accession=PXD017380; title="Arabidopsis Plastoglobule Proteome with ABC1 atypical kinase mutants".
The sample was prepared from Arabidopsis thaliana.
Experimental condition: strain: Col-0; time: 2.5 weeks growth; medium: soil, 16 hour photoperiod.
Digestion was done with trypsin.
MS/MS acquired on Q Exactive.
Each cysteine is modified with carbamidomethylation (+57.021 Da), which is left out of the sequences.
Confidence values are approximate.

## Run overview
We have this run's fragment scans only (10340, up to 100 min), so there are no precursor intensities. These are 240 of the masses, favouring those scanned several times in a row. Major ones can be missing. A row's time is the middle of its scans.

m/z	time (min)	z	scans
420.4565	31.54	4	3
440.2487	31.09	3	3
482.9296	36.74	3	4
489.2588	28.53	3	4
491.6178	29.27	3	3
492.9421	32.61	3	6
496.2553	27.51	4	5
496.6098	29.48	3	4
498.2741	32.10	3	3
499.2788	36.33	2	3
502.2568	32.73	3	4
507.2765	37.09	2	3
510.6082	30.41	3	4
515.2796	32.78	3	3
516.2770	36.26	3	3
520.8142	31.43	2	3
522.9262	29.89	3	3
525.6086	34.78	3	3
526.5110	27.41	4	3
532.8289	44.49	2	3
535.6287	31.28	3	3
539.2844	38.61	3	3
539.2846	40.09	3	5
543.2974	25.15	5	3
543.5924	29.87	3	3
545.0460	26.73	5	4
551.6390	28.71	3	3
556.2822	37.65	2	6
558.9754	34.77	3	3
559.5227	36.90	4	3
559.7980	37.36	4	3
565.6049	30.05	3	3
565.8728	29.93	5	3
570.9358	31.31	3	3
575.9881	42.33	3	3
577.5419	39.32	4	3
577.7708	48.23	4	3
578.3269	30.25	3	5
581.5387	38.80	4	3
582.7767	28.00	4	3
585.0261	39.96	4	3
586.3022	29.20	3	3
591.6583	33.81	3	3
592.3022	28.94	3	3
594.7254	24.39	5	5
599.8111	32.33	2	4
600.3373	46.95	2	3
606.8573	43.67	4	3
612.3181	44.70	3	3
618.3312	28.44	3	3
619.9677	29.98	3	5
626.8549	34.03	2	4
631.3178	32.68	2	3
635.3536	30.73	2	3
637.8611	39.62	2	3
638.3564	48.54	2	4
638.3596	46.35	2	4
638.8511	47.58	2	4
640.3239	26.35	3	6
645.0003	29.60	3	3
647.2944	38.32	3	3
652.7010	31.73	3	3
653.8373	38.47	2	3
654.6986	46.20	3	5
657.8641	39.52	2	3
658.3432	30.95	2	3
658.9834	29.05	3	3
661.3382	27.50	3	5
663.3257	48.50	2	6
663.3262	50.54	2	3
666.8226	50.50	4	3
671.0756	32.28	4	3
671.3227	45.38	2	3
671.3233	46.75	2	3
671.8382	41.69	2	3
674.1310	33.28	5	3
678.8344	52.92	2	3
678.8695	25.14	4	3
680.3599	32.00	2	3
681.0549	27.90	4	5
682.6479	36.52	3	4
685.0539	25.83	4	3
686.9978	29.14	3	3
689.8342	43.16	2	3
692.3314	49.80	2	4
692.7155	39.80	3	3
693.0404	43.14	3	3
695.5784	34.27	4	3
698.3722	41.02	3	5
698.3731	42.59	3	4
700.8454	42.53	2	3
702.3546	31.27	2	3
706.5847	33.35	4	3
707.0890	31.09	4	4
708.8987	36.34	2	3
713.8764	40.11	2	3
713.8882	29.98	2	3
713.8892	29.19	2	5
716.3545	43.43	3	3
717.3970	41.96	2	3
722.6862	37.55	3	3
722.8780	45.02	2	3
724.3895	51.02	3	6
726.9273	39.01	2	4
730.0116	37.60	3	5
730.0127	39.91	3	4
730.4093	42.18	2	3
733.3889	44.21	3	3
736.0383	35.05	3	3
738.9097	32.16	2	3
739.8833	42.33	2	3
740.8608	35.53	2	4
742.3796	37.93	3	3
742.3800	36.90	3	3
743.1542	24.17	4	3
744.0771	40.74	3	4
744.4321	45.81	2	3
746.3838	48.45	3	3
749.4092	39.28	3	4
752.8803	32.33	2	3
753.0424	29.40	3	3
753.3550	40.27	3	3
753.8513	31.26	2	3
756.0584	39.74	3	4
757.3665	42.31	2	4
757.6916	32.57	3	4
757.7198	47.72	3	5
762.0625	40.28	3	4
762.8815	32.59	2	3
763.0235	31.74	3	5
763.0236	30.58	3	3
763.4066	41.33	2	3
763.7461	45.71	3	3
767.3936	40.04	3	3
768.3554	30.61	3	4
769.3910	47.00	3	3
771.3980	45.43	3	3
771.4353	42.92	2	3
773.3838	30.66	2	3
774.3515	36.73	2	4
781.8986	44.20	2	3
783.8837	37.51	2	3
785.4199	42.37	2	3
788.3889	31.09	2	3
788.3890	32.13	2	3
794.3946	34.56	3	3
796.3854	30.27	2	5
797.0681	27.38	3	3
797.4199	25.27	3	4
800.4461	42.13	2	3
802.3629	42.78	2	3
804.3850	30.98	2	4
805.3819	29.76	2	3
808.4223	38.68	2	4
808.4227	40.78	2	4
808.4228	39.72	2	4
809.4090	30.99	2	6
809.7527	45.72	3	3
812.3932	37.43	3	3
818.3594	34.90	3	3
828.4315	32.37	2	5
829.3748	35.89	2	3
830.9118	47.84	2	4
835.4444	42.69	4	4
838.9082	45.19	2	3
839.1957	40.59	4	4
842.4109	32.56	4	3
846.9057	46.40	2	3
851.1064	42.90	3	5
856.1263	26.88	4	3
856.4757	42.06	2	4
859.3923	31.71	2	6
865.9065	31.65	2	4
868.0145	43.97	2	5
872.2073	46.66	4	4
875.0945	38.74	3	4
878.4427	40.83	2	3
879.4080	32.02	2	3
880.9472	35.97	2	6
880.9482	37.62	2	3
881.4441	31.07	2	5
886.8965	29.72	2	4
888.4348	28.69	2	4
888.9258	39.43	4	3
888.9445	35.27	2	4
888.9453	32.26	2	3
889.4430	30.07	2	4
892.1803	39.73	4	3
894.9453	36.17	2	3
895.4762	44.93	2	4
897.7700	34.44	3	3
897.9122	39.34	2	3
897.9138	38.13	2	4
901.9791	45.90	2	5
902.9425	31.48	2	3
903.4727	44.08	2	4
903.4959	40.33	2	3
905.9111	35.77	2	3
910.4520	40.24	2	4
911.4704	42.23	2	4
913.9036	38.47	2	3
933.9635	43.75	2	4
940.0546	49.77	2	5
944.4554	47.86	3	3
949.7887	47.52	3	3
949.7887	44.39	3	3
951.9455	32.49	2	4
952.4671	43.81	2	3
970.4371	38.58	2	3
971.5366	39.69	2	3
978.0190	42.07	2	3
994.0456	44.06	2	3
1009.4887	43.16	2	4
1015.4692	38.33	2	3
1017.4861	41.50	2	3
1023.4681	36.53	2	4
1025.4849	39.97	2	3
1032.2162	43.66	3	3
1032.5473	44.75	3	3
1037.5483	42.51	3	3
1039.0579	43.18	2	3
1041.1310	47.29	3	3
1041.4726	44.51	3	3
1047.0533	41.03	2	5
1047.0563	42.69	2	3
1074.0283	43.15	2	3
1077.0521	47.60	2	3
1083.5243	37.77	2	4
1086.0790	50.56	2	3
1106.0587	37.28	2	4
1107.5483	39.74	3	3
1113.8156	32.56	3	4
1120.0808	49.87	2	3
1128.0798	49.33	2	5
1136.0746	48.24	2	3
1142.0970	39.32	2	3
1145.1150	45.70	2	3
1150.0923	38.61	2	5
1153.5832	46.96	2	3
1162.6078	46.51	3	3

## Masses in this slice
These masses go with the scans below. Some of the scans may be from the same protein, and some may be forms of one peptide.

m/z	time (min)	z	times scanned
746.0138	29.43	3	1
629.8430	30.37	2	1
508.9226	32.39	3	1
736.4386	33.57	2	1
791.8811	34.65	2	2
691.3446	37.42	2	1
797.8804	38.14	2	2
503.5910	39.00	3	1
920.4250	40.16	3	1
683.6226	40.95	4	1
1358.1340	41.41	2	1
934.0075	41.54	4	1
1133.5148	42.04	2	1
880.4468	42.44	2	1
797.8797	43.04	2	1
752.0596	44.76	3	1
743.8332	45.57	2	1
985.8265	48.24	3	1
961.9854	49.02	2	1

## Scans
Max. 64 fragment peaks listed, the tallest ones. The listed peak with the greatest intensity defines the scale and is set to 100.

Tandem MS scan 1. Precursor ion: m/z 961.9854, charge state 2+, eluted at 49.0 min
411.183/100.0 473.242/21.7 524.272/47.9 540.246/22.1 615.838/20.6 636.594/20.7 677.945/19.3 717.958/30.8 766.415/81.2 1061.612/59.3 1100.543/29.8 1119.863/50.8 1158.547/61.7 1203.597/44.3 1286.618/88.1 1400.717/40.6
Interpreted peaks: 766.415 = y6, 1158.547 = y9, 1286.618 = y10, 524.272 = b5, 473.242 = PEFV internal
Peptide matches:
* (pyro)-QAVELLQDNYPEFVFK (confidence 0.90)
From: Patellin-3 (PATL3, Q56Z59)

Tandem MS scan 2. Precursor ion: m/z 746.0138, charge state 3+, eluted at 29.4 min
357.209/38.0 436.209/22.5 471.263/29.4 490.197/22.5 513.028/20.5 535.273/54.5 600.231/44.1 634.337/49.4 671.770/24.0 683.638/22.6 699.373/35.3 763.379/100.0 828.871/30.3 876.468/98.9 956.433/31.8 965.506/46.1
Interpreted peaks: 535.273 = y4, 634.337 = y5, 763.379 = y6, 876.468 = y7, 357.209 = b3, 956.433 = b9, 671.770 = b12-H2O++, 600.231 = PDNASD internal
Peptide matches:
* EKVPDNASDQEM(ox)LEVVM(ox)NR (confidence 0.90)
From: Protein DGS1, mitochondrial (DGS1, Q8GUK1)

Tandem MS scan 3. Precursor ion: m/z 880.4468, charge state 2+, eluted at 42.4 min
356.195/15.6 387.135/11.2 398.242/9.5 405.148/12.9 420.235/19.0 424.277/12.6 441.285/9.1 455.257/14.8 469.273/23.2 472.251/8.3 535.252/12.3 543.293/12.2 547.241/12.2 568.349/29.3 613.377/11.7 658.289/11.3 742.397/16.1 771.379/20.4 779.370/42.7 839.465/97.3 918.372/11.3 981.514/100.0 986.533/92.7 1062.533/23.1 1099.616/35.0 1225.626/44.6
Interpreted peaks: 535.252 = y5, 779.370 = y7, 398.242 = b4, 469.273 = b5, 568.349 = b6, 981.514 = b12, 1225.626 = b14, 405.148 = y4-NH3, 472.251 = NPFL internal, 543.293 = PFLGQ internal
Peptide matches:
* IGQVAVGGAGGNPFLGQSM (confidence 0.90)
From: ATP-dependent zinc metalloprotease FTSH 5, chloroplastic (FTSH5, Q9FH02)

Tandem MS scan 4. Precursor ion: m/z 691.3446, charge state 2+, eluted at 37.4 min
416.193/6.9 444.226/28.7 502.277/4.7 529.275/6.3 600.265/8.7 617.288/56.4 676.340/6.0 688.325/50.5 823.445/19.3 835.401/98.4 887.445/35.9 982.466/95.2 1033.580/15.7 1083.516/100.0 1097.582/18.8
Interpreted peaks: 617.288 = y5, 688.325 = y6, 835.401 = y7, 982.466 = y8, 1083.516 = y9, 600.265 = y5-NH3, 529.275 = b6-H2O, 676.340 = b7-H2O
Peptide matches:
* AGGLTFFAPSEER (confidence 0.90)
From: ATP-dependent zinc metalloprotease FTSH 5, chloroplastic (FTSH5, Q9FH02) (or a close relative)

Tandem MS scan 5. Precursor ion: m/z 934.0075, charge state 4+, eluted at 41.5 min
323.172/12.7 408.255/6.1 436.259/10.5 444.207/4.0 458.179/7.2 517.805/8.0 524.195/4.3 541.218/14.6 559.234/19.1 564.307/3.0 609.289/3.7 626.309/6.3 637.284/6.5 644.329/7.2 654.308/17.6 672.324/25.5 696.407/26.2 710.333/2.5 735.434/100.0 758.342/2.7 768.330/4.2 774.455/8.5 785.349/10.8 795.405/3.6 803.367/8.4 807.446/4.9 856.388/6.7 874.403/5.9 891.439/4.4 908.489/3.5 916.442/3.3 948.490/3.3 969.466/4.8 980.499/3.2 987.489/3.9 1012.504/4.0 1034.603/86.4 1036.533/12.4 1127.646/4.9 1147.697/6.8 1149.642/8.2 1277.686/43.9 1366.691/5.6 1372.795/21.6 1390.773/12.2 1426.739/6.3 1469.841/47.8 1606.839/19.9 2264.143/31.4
Interpreted peaks: 696.407 = y6, 1034.603 = y9, 517.805 = y9++, 1147.697 = y10, 1372.795 = y12, 1469.841 = y13, 735.434 = y13++, 874.403 = b7, 987.489 = b8, 1426.739 = b12, 891.439 = b15++, 2264.143 = b19, 807.446 = y7-NH3, 856.388 = b7-H2O, 969.466 = b8-H2O, 323.172 = QPP internal, 436.259 = IQPP internal
Peptide matches:
* LTWEQSELPVSRPEEIQIQPPQLPLQPQQPVK (confidence 0.90)
From: T1N15.25 (Q9LP61)

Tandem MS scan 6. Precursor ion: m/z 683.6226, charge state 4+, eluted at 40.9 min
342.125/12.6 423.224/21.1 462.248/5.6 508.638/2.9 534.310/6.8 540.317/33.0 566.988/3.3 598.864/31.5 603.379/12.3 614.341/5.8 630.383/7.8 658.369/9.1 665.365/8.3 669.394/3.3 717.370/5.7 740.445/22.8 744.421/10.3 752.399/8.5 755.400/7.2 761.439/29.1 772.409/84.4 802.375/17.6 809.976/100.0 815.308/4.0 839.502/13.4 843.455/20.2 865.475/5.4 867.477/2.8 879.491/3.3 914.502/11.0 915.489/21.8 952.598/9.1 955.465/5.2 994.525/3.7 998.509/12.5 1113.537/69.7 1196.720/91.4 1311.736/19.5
Interpreted peaks: 603.379 = y5, 740.445 = y6, 952.598 = y8, 1196.720 = y10, 598.864 = y10++, 1311.736 = y11, 761.439 = y13++, 809.976 = y14++, 540.317 = y14+++, 867.477 = y15++, 462.248 = b4, 658.369 = b6, 772.409 = b7, 998.509 = b9, 1113.537 = b10, 744.421 = a7, 423.224 = DPPL internal
Peptide matches:
* SAFRPVNPEDPPLDPFLVHTLTIR (confidence 0.99)
From: Protein HIGH CHLOROPHYLL FLUORESCENCE PHENOTYPE 173, chloroplastic (HCF173, Q8W4D6)

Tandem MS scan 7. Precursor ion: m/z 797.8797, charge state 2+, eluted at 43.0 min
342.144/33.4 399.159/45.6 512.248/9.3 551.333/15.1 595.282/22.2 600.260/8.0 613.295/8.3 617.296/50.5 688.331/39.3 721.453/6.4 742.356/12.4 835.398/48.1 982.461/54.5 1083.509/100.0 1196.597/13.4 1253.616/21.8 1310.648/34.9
Compared with scan 4, the neutral mass is about 213.07 Da heavier. Recurring here: that scan's y5, y6, y7, y8 and y9.
Interpreted peaks: 617.296 = y5, 688.331 = y6, 835.398 = y7, 982.461 = y8, 1083.509 = y9, 1196.597 = y10, 1253.616 = y11, 1310.648 = y12, 342.144 = b4, 399.159 = b5, 512.248 = b6, 613.295 = b7, 600.260 = y5-NH3, 595.282 = b7-H2O, 742.356 = b8-H2O
Peptide matches:
* (fo)-GQAGGLTFFAPSEER (confidence 0.90)
From: ATP-dependent zinc metalloprotease FTSH 5, chloroplastic (FTSH5, Q9FH02) (or a close relative)

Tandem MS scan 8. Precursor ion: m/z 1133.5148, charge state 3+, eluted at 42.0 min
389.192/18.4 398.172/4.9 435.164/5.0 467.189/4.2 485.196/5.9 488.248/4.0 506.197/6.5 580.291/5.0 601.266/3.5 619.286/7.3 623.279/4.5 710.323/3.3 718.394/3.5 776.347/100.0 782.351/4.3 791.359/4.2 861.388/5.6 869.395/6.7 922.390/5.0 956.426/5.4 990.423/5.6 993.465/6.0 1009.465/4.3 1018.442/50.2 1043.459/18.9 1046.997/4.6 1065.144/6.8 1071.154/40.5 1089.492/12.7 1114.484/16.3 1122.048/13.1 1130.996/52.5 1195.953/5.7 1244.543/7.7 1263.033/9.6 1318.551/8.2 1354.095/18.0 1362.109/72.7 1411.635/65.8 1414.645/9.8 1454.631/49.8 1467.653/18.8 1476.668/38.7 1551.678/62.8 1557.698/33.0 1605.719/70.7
Interpreted peaks: none made
Peptide matches: not identified

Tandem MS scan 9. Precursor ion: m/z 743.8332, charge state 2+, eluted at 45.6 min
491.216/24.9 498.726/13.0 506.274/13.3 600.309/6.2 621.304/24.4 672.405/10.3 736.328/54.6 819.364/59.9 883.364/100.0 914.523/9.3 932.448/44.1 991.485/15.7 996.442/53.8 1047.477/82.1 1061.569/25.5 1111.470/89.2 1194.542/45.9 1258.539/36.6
Interpreted peaks: 491.216 = y5, 1258.539 = y11, 996.442 = b8, 1111.470 = b9
Peptide matches:
* EVFVFCDVDGDGK (confidence 0.90)
From: Probable calcium-binding protein CML34 (CML34, Q9SRP5)

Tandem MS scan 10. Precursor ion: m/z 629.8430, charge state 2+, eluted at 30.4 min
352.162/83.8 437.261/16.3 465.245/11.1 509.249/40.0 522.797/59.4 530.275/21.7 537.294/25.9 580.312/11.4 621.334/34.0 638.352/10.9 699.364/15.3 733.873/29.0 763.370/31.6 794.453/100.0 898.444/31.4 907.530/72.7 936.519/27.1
Interpreted peaks: 638.352 = y5, 794.453 = y7, 907.530 = y8, 522.797 = y9++, 580.312 = y10++, 352.162 = b3, 465.245 = b4, 621.334 = b6, 898.444 = b8
Peptide matches:
* VDHLGVYNLTK (confidence 0.99)
From: Protein HIGH CHLOROPHYLL FLUORESCENCE PHENOTYPE 173, chloroplastic (HCF173, Q8W4D6)

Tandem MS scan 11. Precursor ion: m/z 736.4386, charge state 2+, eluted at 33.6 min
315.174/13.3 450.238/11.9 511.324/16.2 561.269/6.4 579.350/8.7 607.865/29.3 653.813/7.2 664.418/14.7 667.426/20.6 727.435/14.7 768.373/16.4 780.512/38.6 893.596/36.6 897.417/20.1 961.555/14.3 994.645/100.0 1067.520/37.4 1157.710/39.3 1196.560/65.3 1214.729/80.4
Interpreted peaks: 511.324 = y5, 667.426 = y6, 780.512 = y7, 893.596 = y8, 994.645 = y9, 1157.710 = y10, 579.350 = y10++, 1214.729 = y11, 607.865 = y11++, 664.418 = y12++, 961.555 = b9, 561.269 = b6-H2O, 727.435 = precursor-H2O++
Peptide matches:
* SGLGYTIIRPGPLK (confidence 0.99)
From: Protein HIGH CHLOROPHYLL FLUORESCENCE PHENOTYPE 173, chloroplastic (HCF173, Q8W4D6)

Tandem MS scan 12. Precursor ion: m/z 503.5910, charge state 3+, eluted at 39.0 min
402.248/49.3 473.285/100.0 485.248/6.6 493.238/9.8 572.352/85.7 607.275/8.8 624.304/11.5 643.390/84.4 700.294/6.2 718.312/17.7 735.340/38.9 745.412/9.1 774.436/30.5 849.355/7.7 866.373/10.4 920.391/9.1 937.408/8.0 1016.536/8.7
Interpreted peaks: 402.248 = y4, 473.285 = y5, 572.352 = y6, 643.390 = y7, 774.436 = y8, 1016.536 = y10, 493.238 = b4, 607.275 = b5, 735.340 = b6, 866.373 = b7, 937.408 = b8, 718.312 = b6-NH3, 849.355 = b7-NH3, 920.391 = b8-NH3
Peptide matches:
* SYLENQMAVALGGR (confidence 0.99)
From: ATP-dependent zinc metalloprotease FTSH 5, chloroplastic (FTSH5, Q9FH02) (or a close relative)

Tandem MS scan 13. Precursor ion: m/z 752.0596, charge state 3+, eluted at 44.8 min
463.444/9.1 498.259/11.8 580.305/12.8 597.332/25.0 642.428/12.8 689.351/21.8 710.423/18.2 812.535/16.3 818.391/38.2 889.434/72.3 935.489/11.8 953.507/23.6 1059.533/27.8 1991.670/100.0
Interpreted peaks: 689.351 = y6, 818.391 = y7, 889.434 = y8, 1059.533 = y10, 597.332 = b6, 710.423 = b7, 953.507 = b9, 580.305 = b6-NH3, 935.489 = b9-H2O
Peptide matches:
* QAVVQAIQDLEGIAETTNEPK (confidence 0.90)
From: T1N15.25 (Q9LP61)

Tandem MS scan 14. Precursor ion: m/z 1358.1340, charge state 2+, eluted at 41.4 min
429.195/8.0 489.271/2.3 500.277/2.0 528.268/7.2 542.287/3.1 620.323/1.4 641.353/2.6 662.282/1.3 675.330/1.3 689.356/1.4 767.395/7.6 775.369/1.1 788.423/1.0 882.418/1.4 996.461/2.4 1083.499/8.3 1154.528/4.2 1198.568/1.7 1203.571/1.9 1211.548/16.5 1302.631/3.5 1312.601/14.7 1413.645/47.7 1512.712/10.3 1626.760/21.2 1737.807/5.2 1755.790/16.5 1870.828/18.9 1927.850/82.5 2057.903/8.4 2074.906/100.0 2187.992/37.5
Interpreted peaks: 489.271 = y4, 620.323 = y5, 767.395 = y6, 882.418 = y7, 996.461 = y8, 1083.499 = y9, 1154.528 = y10, 1211.548 = y11, 1312.601 = y12, 1413.645 = y13, 1512.712 = y14, 1626.760 = y15, 1755.790 = y16, 1870.828 = y17, 1927.850 = y18, 2074.906 = y19, 2187.992 = y20, 429.195 = b4, 528.268 = b5, 641.353 = b6, 788.423 = b7, 1203.571 = b11, 1302.631 = b12, 1737.807 = y16-H2O, 2057.903 = y19-NH3
Peptide matches:
* VAEEVIFGDENVTTGASNDFMQVSR (confidence 0.99)
From: ATP-dependent zinc metalloprotease FTSH 5, chloroplastic (FTSH5, Q9FH02) (or a close relative)

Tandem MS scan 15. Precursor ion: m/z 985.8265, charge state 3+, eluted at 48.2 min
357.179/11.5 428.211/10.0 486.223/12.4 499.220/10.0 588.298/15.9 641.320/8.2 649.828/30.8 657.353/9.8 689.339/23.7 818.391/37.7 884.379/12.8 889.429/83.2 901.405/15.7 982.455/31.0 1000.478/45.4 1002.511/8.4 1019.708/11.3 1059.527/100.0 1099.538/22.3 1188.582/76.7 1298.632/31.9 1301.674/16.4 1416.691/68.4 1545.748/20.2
Relative to scan 13, the neutral mass is about 701.30 Da heavier. Recurring here: scan 13's y6, y7, y8 and y10. Shifted by that mass: that scan's b6 to 1298.632 (b14 here).
Interpreted peaks: 588.298 = y5, 689.339 = y6, 818.391 = y7, 889.429 = y8, 1002.511 = y9, 1059.527 = y10, 1188.582 = y11, 1301.674 = y12, 1416.691 = y13, 901.405 = b10, 1000.478 = b11, 1099.538 = b12, 1298.632 = b14, 884.379 = b10-NH3, 982.455 = b11-H2O, 357.179 = IQD internal, 486.223 = QDLE internal
Peptide matches:
* SEIGGSGNQAVVQAIQDLEGIAETTNEPK (confidence 0.90)
From: T1N15.25 (Q9LP61)

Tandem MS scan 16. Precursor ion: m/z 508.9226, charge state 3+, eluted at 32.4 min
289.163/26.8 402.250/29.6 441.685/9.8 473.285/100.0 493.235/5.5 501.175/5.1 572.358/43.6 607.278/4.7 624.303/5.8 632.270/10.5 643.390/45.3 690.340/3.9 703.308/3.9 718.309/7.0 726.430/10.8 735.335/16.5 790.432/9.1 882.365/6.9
Compared with scan 12, the neutral mass is about 15.99 Da heavier. The peaks in common include that scan's b4, b5, b6, y4, y5, y6 and y7. Moved by the same mass: scan 12's b7 to 882.365, y8 to 790.432.
Interpreted peaks: 289.163 = y3, 402.250 = y4, 473.285 = y5, 572.358 = y6, 643.390 = y7, 790.432 = y8, 493.235 = b4, 607.278 = b5, 735.335 = b6, 882.365 = b7, 726.430 = y8-CH4SO, 718.309 = b6-NH3
Peptide matches:
* SYLENQM(ox)AVALGGR (confidence 0.99)
From: ATP-dependent zinc metalloprotease FTSH 5, chloroplastic (FTSH5, Q9FH02) (or a close relative)

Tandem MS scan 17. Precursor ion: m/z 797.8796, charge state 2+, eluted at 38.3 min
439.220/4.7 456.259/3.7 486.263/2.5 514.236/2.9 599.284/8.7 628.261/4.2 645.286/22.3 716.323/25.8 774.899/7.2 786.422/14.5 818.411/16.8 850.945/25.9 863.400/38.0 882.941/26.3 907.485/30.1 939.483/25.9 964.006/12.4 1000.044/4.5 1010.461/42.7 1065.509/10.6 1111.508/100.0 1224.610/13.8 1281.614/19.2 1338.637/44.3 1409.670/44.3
Interpreted peaks: 645.286 = y5, 716.323 = y6, 1010.461 = y8, 1111.508 = y9, 1281.614 = y11, 1338.637 = y12, 1409.670 = y13, 628.261 = y5-NH3
Peptide matches:
* GQAGGLTFFAPS(fo)EER (confidence 0.85)
From: ATP-dependent zinc metalloprotease FTSH 5, chloroplastic (FTSH5, Q9FH02) (or a close relative)

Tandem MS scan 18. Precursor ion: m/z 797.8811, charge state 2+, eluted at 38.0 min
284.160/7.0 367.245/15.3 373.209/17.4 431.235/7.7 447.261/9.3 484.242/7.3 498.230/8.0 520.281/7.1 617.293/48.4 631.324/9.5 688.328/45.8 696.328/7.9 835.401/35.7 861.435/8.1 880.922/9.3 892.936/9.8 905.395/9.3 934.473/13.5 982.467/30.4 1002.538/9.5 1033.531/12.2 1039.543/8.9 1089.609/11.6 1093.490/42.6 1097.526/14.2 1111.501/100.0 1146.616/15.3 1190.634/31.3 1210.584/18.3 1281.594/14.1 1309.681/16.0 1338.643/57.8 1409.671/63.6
Same precursor as scan 7, but 5 min earlier. A modification may sit on another residue here, which would move the fragments between the two sites. Shared peaks include that scan's y5, y6, y7 and y8.
Interpreted peaks: 617.293 = y5, 688.328 = y6, 835.401 = y7, 982.467 = y8, 1111.501 = y9, 1281.594 = y11, 1338.643 = y12, 1409.671 = y13, 484.242 = b6, 1093.490 = y9-H2O, 696.328 = y13-H2O++
Peptide matches:
* GQAGGLT(fo)FFAPSEER (confidence 0.90)
From: ATP-dependent zinc metalloprotease FTSH 5, chloroplastic (FTSH5, Q9FH02) (or a close relative)

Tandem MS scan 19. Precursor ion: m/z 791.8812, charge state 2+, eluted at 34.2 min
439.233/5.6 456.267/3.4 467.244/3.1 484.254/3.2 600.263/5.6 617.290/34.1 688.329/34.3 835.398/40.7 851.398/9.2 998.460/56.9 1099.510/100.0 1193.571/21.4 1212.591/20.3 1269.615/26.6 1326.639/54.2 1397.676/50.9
Interpreted peaks: none made
Peptide matches: no confident match

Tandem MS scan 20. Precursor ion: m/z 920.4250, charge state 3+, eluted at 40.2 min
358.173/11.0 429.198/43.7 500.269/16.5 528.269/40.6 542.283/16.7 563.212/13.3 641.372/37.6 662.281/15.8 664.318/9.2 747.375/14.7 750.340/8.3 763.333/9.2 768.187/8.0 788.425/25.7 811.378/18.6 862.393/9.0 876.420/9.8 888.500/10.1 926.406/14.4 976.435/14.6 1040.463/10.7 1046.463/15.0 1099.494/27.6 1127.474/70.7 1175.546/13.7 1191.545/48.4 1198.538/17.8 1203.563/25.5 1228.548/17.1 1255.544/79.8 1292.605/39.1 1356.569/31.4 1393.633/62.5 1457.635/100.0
Compared with scan 14, this peptide measures about 44.00 Da heavier. Shared peaks include scan 14's b4, b5, b7 and b11. Moved by the same mass: scan 14's y5 to 664.318, y6 to 811.378, y7 to 926.406, y8 to 1040.463, y9 to 1127.474.
Interpreted peaks: 664.318 = y5, 811.378 = y6, 926.406 = y7, 1040.463 = y8, 1127.474 = y9, 1198.538 = y10, 1255.544 = y11, 1356.569 = y12, 1457.635 = y13, 429.198 = b4, 528.269 = b5, 788.425 = b7, 1203.563 = b11, 1191.545 = y11-CH4SO, 1393.633 = y13-CH4SO
Peptide matches:
* VAEEVIFGDENVTTGASNDFM(ox)QVS(fo)R (confidence 0.85)
From: ATP-dependent zinc metalloprotease FTSH 5, chloroplastic (FTSH5, Q9FH02) (or a close relative)

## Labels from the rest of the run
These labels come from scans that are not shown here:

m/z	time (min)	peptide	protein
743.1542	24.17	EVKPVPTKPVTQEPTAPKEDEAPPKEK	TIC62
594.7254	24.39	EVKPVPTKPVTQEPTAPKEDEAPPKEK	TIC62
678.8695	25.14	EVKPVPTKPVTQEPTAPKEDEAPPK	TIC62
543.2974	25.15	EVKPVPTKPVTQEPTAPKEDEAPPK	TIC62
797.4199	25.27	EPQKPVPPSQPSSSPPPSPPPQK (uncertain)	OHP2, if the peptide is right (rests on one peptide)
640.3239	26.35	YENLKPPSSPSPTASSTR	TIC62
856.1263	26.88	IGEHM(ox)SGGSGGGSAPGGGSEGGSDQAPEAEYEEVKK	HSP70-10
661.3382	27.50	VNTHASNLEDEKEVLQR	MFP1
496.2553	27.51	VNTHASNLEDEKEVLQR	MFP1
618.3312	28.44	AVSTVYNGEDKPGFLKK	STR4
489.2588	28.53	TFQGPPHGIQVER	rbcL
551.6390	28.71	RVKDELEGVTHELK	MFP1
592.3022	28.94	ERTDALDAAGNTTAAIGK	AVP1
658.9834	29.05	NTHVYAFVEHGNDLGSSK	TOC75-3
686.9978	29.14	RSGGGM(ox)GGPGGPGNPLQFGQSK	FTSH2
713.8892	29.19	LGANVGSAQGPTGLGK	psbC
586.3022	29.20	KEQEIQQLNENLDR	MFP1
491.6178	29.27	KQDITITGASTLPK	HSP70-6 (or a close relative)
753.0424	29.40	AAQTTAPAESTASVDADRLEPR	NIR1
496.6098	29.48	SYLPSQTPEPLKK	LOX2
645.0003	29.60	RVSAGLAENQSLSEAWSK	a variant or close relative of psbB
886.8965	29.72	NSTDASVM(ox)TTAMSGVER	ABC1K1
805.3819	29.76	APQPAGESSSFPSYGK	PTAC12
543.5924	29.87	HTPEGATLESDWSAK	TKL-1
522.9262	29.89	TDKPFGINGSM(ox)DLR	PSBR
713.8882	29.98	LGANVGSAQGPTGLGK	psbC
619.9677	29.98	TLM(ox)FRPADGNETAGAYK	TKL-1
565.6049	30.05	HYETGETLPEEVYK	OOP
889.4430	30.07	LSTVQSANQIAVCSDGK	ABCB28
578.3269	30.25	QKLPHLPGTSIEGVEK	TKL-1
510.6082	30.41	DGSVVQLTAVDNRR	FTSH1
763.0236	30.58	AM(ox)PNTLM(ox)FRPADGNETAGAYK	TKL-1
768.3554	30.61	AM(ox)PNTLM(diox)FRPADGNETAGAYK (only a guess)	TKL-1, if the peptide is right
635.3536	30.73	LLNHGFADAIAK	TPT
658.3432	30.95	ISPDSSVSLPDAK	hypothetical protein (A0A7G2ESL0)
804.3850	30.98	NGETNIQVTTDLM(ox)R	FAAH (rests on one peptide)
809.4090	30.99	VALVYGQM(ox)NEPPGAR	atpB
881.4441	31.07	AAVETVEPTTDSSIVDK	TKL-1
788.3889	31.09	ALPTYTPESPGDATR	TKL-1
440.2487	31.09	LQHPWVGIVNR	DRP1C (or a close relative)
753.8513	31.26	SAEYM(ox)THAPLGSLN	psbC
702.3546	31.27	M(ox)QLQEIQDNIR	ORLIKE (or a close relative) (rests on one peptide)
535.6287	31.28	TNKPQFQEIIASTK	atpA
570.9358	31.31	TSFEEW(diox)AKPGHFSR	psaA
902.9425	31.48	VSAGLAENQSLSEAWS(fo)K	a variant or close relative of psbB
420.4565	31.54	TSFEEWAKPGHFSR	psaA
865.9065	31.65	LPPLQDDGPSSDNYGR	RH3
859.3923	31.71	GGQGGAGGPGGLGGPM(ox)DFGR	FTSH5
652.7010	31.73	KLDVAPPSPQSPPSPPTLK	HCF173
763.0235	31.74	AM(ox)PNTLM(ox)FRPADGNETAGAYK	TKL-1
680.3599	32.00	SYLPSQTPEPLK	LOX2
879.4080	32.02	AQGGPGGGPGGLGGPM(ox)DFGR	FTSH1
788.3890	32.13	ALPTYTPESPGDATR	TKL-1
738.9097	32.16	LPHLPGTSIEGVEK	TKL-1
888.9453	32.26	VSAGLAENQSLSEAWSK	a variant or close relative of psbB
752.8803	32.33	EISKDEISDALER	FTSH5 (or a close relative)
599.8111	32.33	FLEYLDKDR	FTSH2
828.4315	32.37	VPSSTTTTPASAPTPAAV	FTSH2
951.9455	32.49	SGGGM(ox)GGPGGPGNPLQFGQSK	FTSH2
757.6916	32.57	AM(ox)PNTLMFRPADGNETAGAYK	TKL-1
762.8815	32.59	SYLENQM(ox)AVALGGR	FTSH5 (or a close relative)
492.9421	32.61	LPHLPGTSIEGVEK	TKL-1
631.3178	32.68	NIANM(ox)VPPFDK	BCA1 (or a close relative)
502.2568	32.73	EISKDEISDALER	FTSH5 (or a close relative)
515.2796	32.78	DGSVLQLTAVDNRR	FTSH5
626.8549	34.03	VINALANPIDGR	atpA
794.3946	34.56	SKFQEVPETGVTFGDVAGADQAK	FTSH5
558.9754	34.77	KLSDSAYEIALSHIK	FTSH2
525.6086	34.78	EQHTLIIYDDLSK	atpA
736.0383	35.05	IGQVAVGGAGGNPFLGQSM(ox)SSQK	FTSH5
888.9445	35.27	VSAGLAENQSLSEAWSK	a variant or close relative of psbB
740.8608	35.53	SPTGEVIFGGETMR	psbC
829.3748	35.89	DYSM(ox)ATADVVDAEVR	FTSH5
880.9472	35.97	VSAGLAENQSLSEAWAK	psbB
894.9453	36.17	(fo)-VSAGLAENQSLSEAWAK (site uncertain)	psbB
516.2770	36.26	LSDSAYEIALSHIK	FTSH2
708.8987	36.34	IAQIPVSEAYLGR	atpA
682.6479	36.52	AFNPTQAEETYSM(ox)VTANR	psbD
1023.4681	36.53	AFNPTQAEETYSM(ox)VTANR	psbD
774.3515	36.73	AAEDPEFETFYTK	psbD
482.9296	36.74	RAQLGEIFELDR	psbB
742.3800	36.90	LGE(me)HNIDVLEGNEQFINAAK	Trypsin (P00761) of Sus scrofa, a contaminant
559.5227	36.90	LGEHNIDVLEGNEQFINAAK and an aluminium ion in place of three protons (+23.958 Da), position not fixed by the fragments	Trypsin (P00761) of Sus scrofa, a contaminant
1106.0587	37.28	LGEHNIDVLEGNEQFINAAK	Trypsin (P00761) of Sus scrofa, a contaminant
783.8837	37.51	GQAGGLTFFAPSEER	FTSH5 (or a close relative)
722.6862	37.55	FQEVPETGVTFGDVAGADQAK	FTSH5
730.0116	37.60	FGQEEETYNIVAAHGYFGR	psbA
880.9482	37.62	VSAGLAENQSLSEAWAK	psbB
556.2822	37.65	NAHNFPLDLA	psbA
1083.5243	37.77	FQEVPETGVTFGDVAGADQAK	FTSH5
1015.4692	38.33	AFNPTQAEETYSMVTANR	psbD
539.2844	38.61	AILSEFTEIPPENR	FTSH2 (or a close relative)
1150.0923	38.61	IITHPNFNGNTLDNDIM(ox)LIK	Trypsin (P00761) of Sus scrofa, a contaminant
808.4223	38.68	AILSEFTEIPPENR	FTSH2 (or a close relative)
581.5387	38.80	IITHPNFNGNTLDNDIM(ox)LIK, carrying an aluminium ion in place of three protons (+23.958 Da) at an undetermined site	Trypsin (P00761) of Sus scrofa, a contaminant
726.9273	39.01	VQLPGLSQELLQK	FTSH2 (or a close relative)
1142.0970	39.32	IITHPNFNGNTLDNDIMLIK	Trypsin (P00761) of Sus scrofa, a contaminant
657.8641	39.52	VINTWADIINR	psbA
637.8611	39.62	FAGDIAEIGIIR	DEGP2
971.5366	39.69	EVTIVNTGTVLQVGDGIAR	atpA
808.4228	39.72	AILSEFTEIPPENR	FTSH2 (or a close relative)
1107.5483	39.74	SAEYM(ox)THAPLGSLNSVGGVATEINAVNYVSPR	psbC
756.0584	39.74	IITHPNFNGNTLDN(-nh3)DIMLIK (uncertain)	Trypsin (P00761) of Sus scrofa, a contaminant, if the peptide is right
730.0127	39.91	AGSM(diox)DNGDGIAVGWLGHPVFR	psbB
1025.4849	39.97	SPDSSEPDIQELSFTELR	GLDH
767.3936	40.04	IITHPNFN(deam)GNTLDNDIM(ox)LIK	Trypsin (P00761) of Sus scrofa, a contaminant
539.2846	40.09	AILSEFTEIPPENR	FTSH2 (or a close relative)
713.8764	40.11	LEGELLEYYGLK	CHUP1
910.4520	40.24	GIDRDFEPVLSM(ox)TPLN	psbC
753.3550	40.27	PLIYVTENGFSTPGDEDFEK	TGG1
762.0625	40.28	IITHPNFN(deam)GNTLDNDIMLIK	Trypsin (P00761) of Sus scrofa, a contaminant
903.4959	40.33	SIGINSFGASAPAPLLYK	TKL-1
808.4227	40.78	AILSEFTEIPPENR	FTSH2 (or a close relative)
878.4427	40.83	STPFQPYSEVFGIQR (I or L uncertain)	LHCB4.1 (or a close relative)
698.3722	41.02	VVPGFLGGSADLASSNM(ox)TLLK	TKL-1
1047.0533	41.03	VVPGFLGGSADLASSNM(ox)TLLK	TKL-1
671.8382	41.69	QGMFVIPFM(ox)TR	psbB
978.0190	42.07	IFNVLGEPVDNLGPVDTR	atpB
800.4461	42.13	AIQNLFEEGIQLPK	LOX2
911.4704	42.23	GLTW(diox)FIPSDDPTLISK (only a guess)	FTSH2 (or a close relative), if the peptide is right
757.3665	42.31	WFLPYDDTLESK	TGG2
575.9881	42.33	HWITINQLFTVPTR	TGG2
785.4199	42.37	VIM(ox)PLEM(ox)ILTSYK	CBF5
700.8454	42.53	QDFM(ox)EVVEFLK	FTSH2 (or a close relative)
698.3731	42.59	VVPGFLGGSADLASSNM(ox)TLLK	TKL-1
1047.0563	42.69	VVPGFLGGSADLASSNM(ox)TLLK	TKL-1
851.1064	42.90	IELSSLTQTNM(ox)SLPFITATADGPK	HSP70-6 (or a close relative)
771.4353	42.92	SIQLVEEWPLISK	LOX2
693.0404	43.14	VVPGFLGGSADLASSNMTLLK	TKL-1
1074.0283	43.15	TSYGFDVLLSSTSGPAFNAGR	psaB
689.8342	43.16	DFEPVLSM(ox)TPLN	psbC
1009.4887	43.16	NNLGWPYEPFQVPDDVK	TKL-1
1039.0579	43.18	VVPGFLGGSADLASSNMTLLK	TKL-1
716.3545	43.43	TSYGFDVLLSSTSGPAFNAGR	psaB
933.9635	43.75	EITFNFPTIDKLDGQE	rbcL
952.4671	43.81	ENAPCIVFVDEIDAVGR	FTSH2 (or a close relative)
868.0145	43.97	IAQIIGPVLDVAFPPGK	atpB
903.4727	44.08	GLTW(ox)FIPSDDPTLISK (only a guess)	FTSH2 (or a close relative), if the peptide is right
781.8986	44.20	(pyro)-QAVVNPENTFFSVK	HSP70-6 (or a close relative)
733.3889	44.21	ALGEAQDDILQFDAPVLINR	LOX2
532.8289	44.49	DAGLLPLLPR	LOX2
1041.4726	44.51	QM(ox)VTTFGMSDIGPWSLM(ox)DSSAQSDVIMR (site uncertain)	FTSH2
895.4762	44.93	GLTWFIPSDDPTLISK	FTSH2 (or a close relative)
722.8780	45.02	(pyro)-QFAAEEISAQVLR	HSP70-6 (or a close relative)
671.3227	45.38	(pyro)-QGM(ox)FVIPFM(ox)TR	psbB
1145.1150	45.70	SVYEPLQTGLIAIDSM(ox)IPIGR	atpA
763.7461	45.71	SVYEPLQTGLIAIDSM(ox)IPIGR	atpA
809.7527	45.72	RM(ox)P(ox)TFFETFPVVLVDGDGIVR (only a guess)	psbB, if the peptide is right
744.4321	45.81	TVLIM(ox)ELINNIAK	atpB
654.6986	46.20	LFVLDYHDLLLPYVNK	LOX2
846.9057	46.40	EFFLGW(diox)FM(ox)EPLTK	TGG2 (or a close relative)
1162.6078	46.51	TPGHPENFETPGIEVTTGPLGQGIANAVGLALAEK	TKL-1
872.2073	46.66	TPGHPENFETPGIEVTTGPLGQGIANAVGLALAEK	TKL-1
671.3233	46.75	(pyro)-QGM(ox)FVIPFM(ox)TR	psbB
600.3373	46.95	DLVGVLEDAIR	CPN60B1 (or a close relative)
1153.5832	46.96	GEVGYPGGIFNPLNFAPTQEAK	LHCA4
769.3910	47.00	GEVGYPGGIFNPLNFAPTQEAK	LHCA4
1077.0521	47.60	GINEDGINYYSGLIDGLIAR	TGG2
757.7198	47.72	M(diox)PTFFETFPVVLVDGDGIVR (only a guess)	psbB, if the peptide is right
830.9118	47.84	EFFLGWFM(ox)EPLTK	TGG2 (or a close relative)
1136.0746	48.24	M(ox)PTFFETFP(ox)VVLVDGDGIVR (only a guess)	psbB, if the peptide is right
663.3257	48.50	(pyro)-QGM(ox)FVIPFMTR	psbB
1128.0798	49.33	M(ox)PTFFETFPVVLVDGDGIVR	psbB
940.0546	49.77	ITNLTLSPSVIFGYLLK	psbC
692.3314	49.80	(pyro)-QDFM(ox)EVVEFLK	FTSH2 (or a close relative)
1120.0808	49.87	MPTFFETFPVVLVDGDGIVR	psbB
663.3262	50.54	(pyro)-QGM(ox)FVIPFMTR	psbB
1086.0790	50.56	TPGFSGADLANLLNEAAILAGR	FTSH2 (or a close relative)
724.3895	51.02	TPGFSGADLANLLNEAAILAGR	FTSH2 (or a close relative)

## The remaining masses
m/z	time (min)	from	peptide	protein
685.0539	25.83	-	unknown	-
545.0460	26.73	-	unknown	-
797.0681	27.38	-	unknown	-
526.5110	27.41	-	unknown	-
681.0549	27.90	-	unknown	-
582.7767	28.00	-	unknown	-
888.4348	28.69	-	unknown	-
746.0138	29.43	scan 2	EKVPDNASDQEM(ox)LEVVM(ox)NR	DGS1
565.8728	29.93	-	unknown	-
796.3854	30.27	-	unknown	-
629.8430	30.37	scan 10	VDHLGVYNLTK	HCF173
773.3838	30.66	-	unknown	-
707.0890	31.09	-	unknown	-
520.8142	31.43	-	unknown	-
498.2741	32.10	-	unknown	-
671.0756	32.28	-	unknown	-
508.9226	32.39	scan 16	SYLENQM(ox)AVALGGR	FTSH5 (or a close relative)
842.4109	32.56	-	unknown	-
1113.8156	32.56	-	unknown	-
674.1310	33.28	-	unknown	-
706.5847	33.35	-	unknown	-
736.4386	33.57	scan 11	SGLGYTIIRPGPLK	HCF173
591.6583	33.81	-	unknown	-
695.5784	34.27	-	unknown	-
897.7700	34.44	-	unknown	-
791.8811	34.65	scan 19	unknown	-
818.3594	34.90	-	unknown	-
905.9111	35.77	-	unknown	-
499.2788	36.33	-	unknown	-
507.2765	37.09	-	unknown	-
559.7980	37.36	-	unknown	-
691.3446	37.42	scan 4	AGGLTFFAPSEER	FTSH5 (or a close relative)
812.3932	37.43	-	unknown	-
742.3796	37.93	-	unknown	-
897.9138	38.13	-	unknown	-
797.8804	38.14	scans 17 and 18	GQAGGLT(fo)FFAPSEER	FTSH5 (or a close relative)
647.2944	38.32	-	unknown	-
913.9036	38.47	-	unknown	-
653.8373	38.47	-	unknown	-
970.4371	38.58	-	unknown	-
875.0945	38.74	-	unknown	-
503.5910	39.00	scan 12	SYLENQMAVALGGR	FTSH5 (or a close relative)
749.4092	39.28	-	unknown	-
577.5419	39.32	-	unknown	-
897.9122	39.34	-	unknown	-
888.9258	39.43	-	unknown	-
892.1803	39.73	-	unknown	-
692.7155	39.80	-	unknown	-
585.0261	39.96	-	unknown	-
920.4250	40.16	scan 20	VAEEVIFGDENVTTGASNDFM(ox)QVS(fo)R	FTSH5 (or a close relative)
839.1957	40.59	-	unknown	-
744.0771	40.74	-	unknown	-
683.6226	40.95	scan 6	SAFRPVNPEDPPLDPFLVHTLTIR	HCF173
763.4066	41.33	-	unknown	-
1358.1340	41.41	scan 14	VAEEVIFGDENVTTGASNDFMQVSR	FTSH5 (or a close relative)
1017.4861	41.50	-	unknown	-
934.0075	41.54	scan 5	LTWEQSELPVSRPEEIQIQPPQLPLQPQQPVK	T1N15.25 (Q9LP61)
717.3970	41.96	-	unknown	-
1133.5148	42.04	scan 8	unknown	-
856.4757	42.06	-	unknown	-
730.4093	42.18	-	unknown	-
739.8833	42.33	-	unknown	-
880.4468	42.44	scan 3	IGQVAVGGAGGNPFLGQSM	FTSH5
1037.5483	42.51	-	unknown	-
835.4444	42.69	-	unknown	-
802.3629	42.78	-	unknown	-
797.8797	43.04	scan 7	(fo)-GQAGGLTFFAPSEER	FTSH5 (or a close relative)
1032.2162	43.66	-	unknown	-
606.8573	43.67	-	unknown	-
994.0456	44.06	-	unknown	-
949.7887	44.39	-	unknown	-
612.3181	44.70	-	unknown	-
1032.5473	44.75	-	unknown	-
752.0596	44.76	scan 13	QAVVQAIQDLEGIAETTNEPK	T1N15.25 (Q9LP61)
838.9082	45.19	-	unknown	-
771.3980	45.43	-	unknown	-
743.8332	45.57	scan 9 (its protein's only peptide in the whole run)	EVFVFCDVDGDGK	CML34 (rests on one peptide)
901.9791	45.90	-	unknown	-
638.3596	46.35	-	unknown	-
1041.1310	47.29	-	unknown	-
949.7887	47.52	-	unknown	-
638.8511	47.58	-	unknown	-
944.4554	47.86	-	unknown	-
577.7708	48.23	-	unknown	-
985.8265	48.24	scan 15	SEIGGSGNQAVVQAIQDLEGIAETTNEPK	T1N15.25 (Q9LP61)
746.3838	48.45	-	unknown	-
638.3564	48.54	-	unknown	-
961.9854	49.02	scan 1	(pyro)-QAVELLQDNYPEFVFK	PATL3
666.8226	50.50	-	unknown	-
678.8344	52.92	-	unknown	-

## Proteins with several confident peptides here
- Scans 3, 4, 7, 12, 14, 16, 17, 18 and 20: 5 peptides of ATP-dependent zinc metalloprotease FTSH 5, chloroplastic (FTSH5, Q9FH02). These scans cover residues 538-552, 561-599 and 614-632 of its 704 residues. 4 of the peptides could also come from a close relative.
- Scans 5, 13 and 15: 3 peptides of T1N15.25 (Q9LP61). These scans cover residues 325-356 and 531-559 of its 594 residues.
- Scans 6, 10 and 11: 3 peptides of Protein HIGH CHLOROPHYLL FLUORESCENCE PHENOTYPE 173, chloroplastic (HCF173, Q8W4D6). These scans cover residues 248-258, 406-429 and 501-514 of its 598 residues.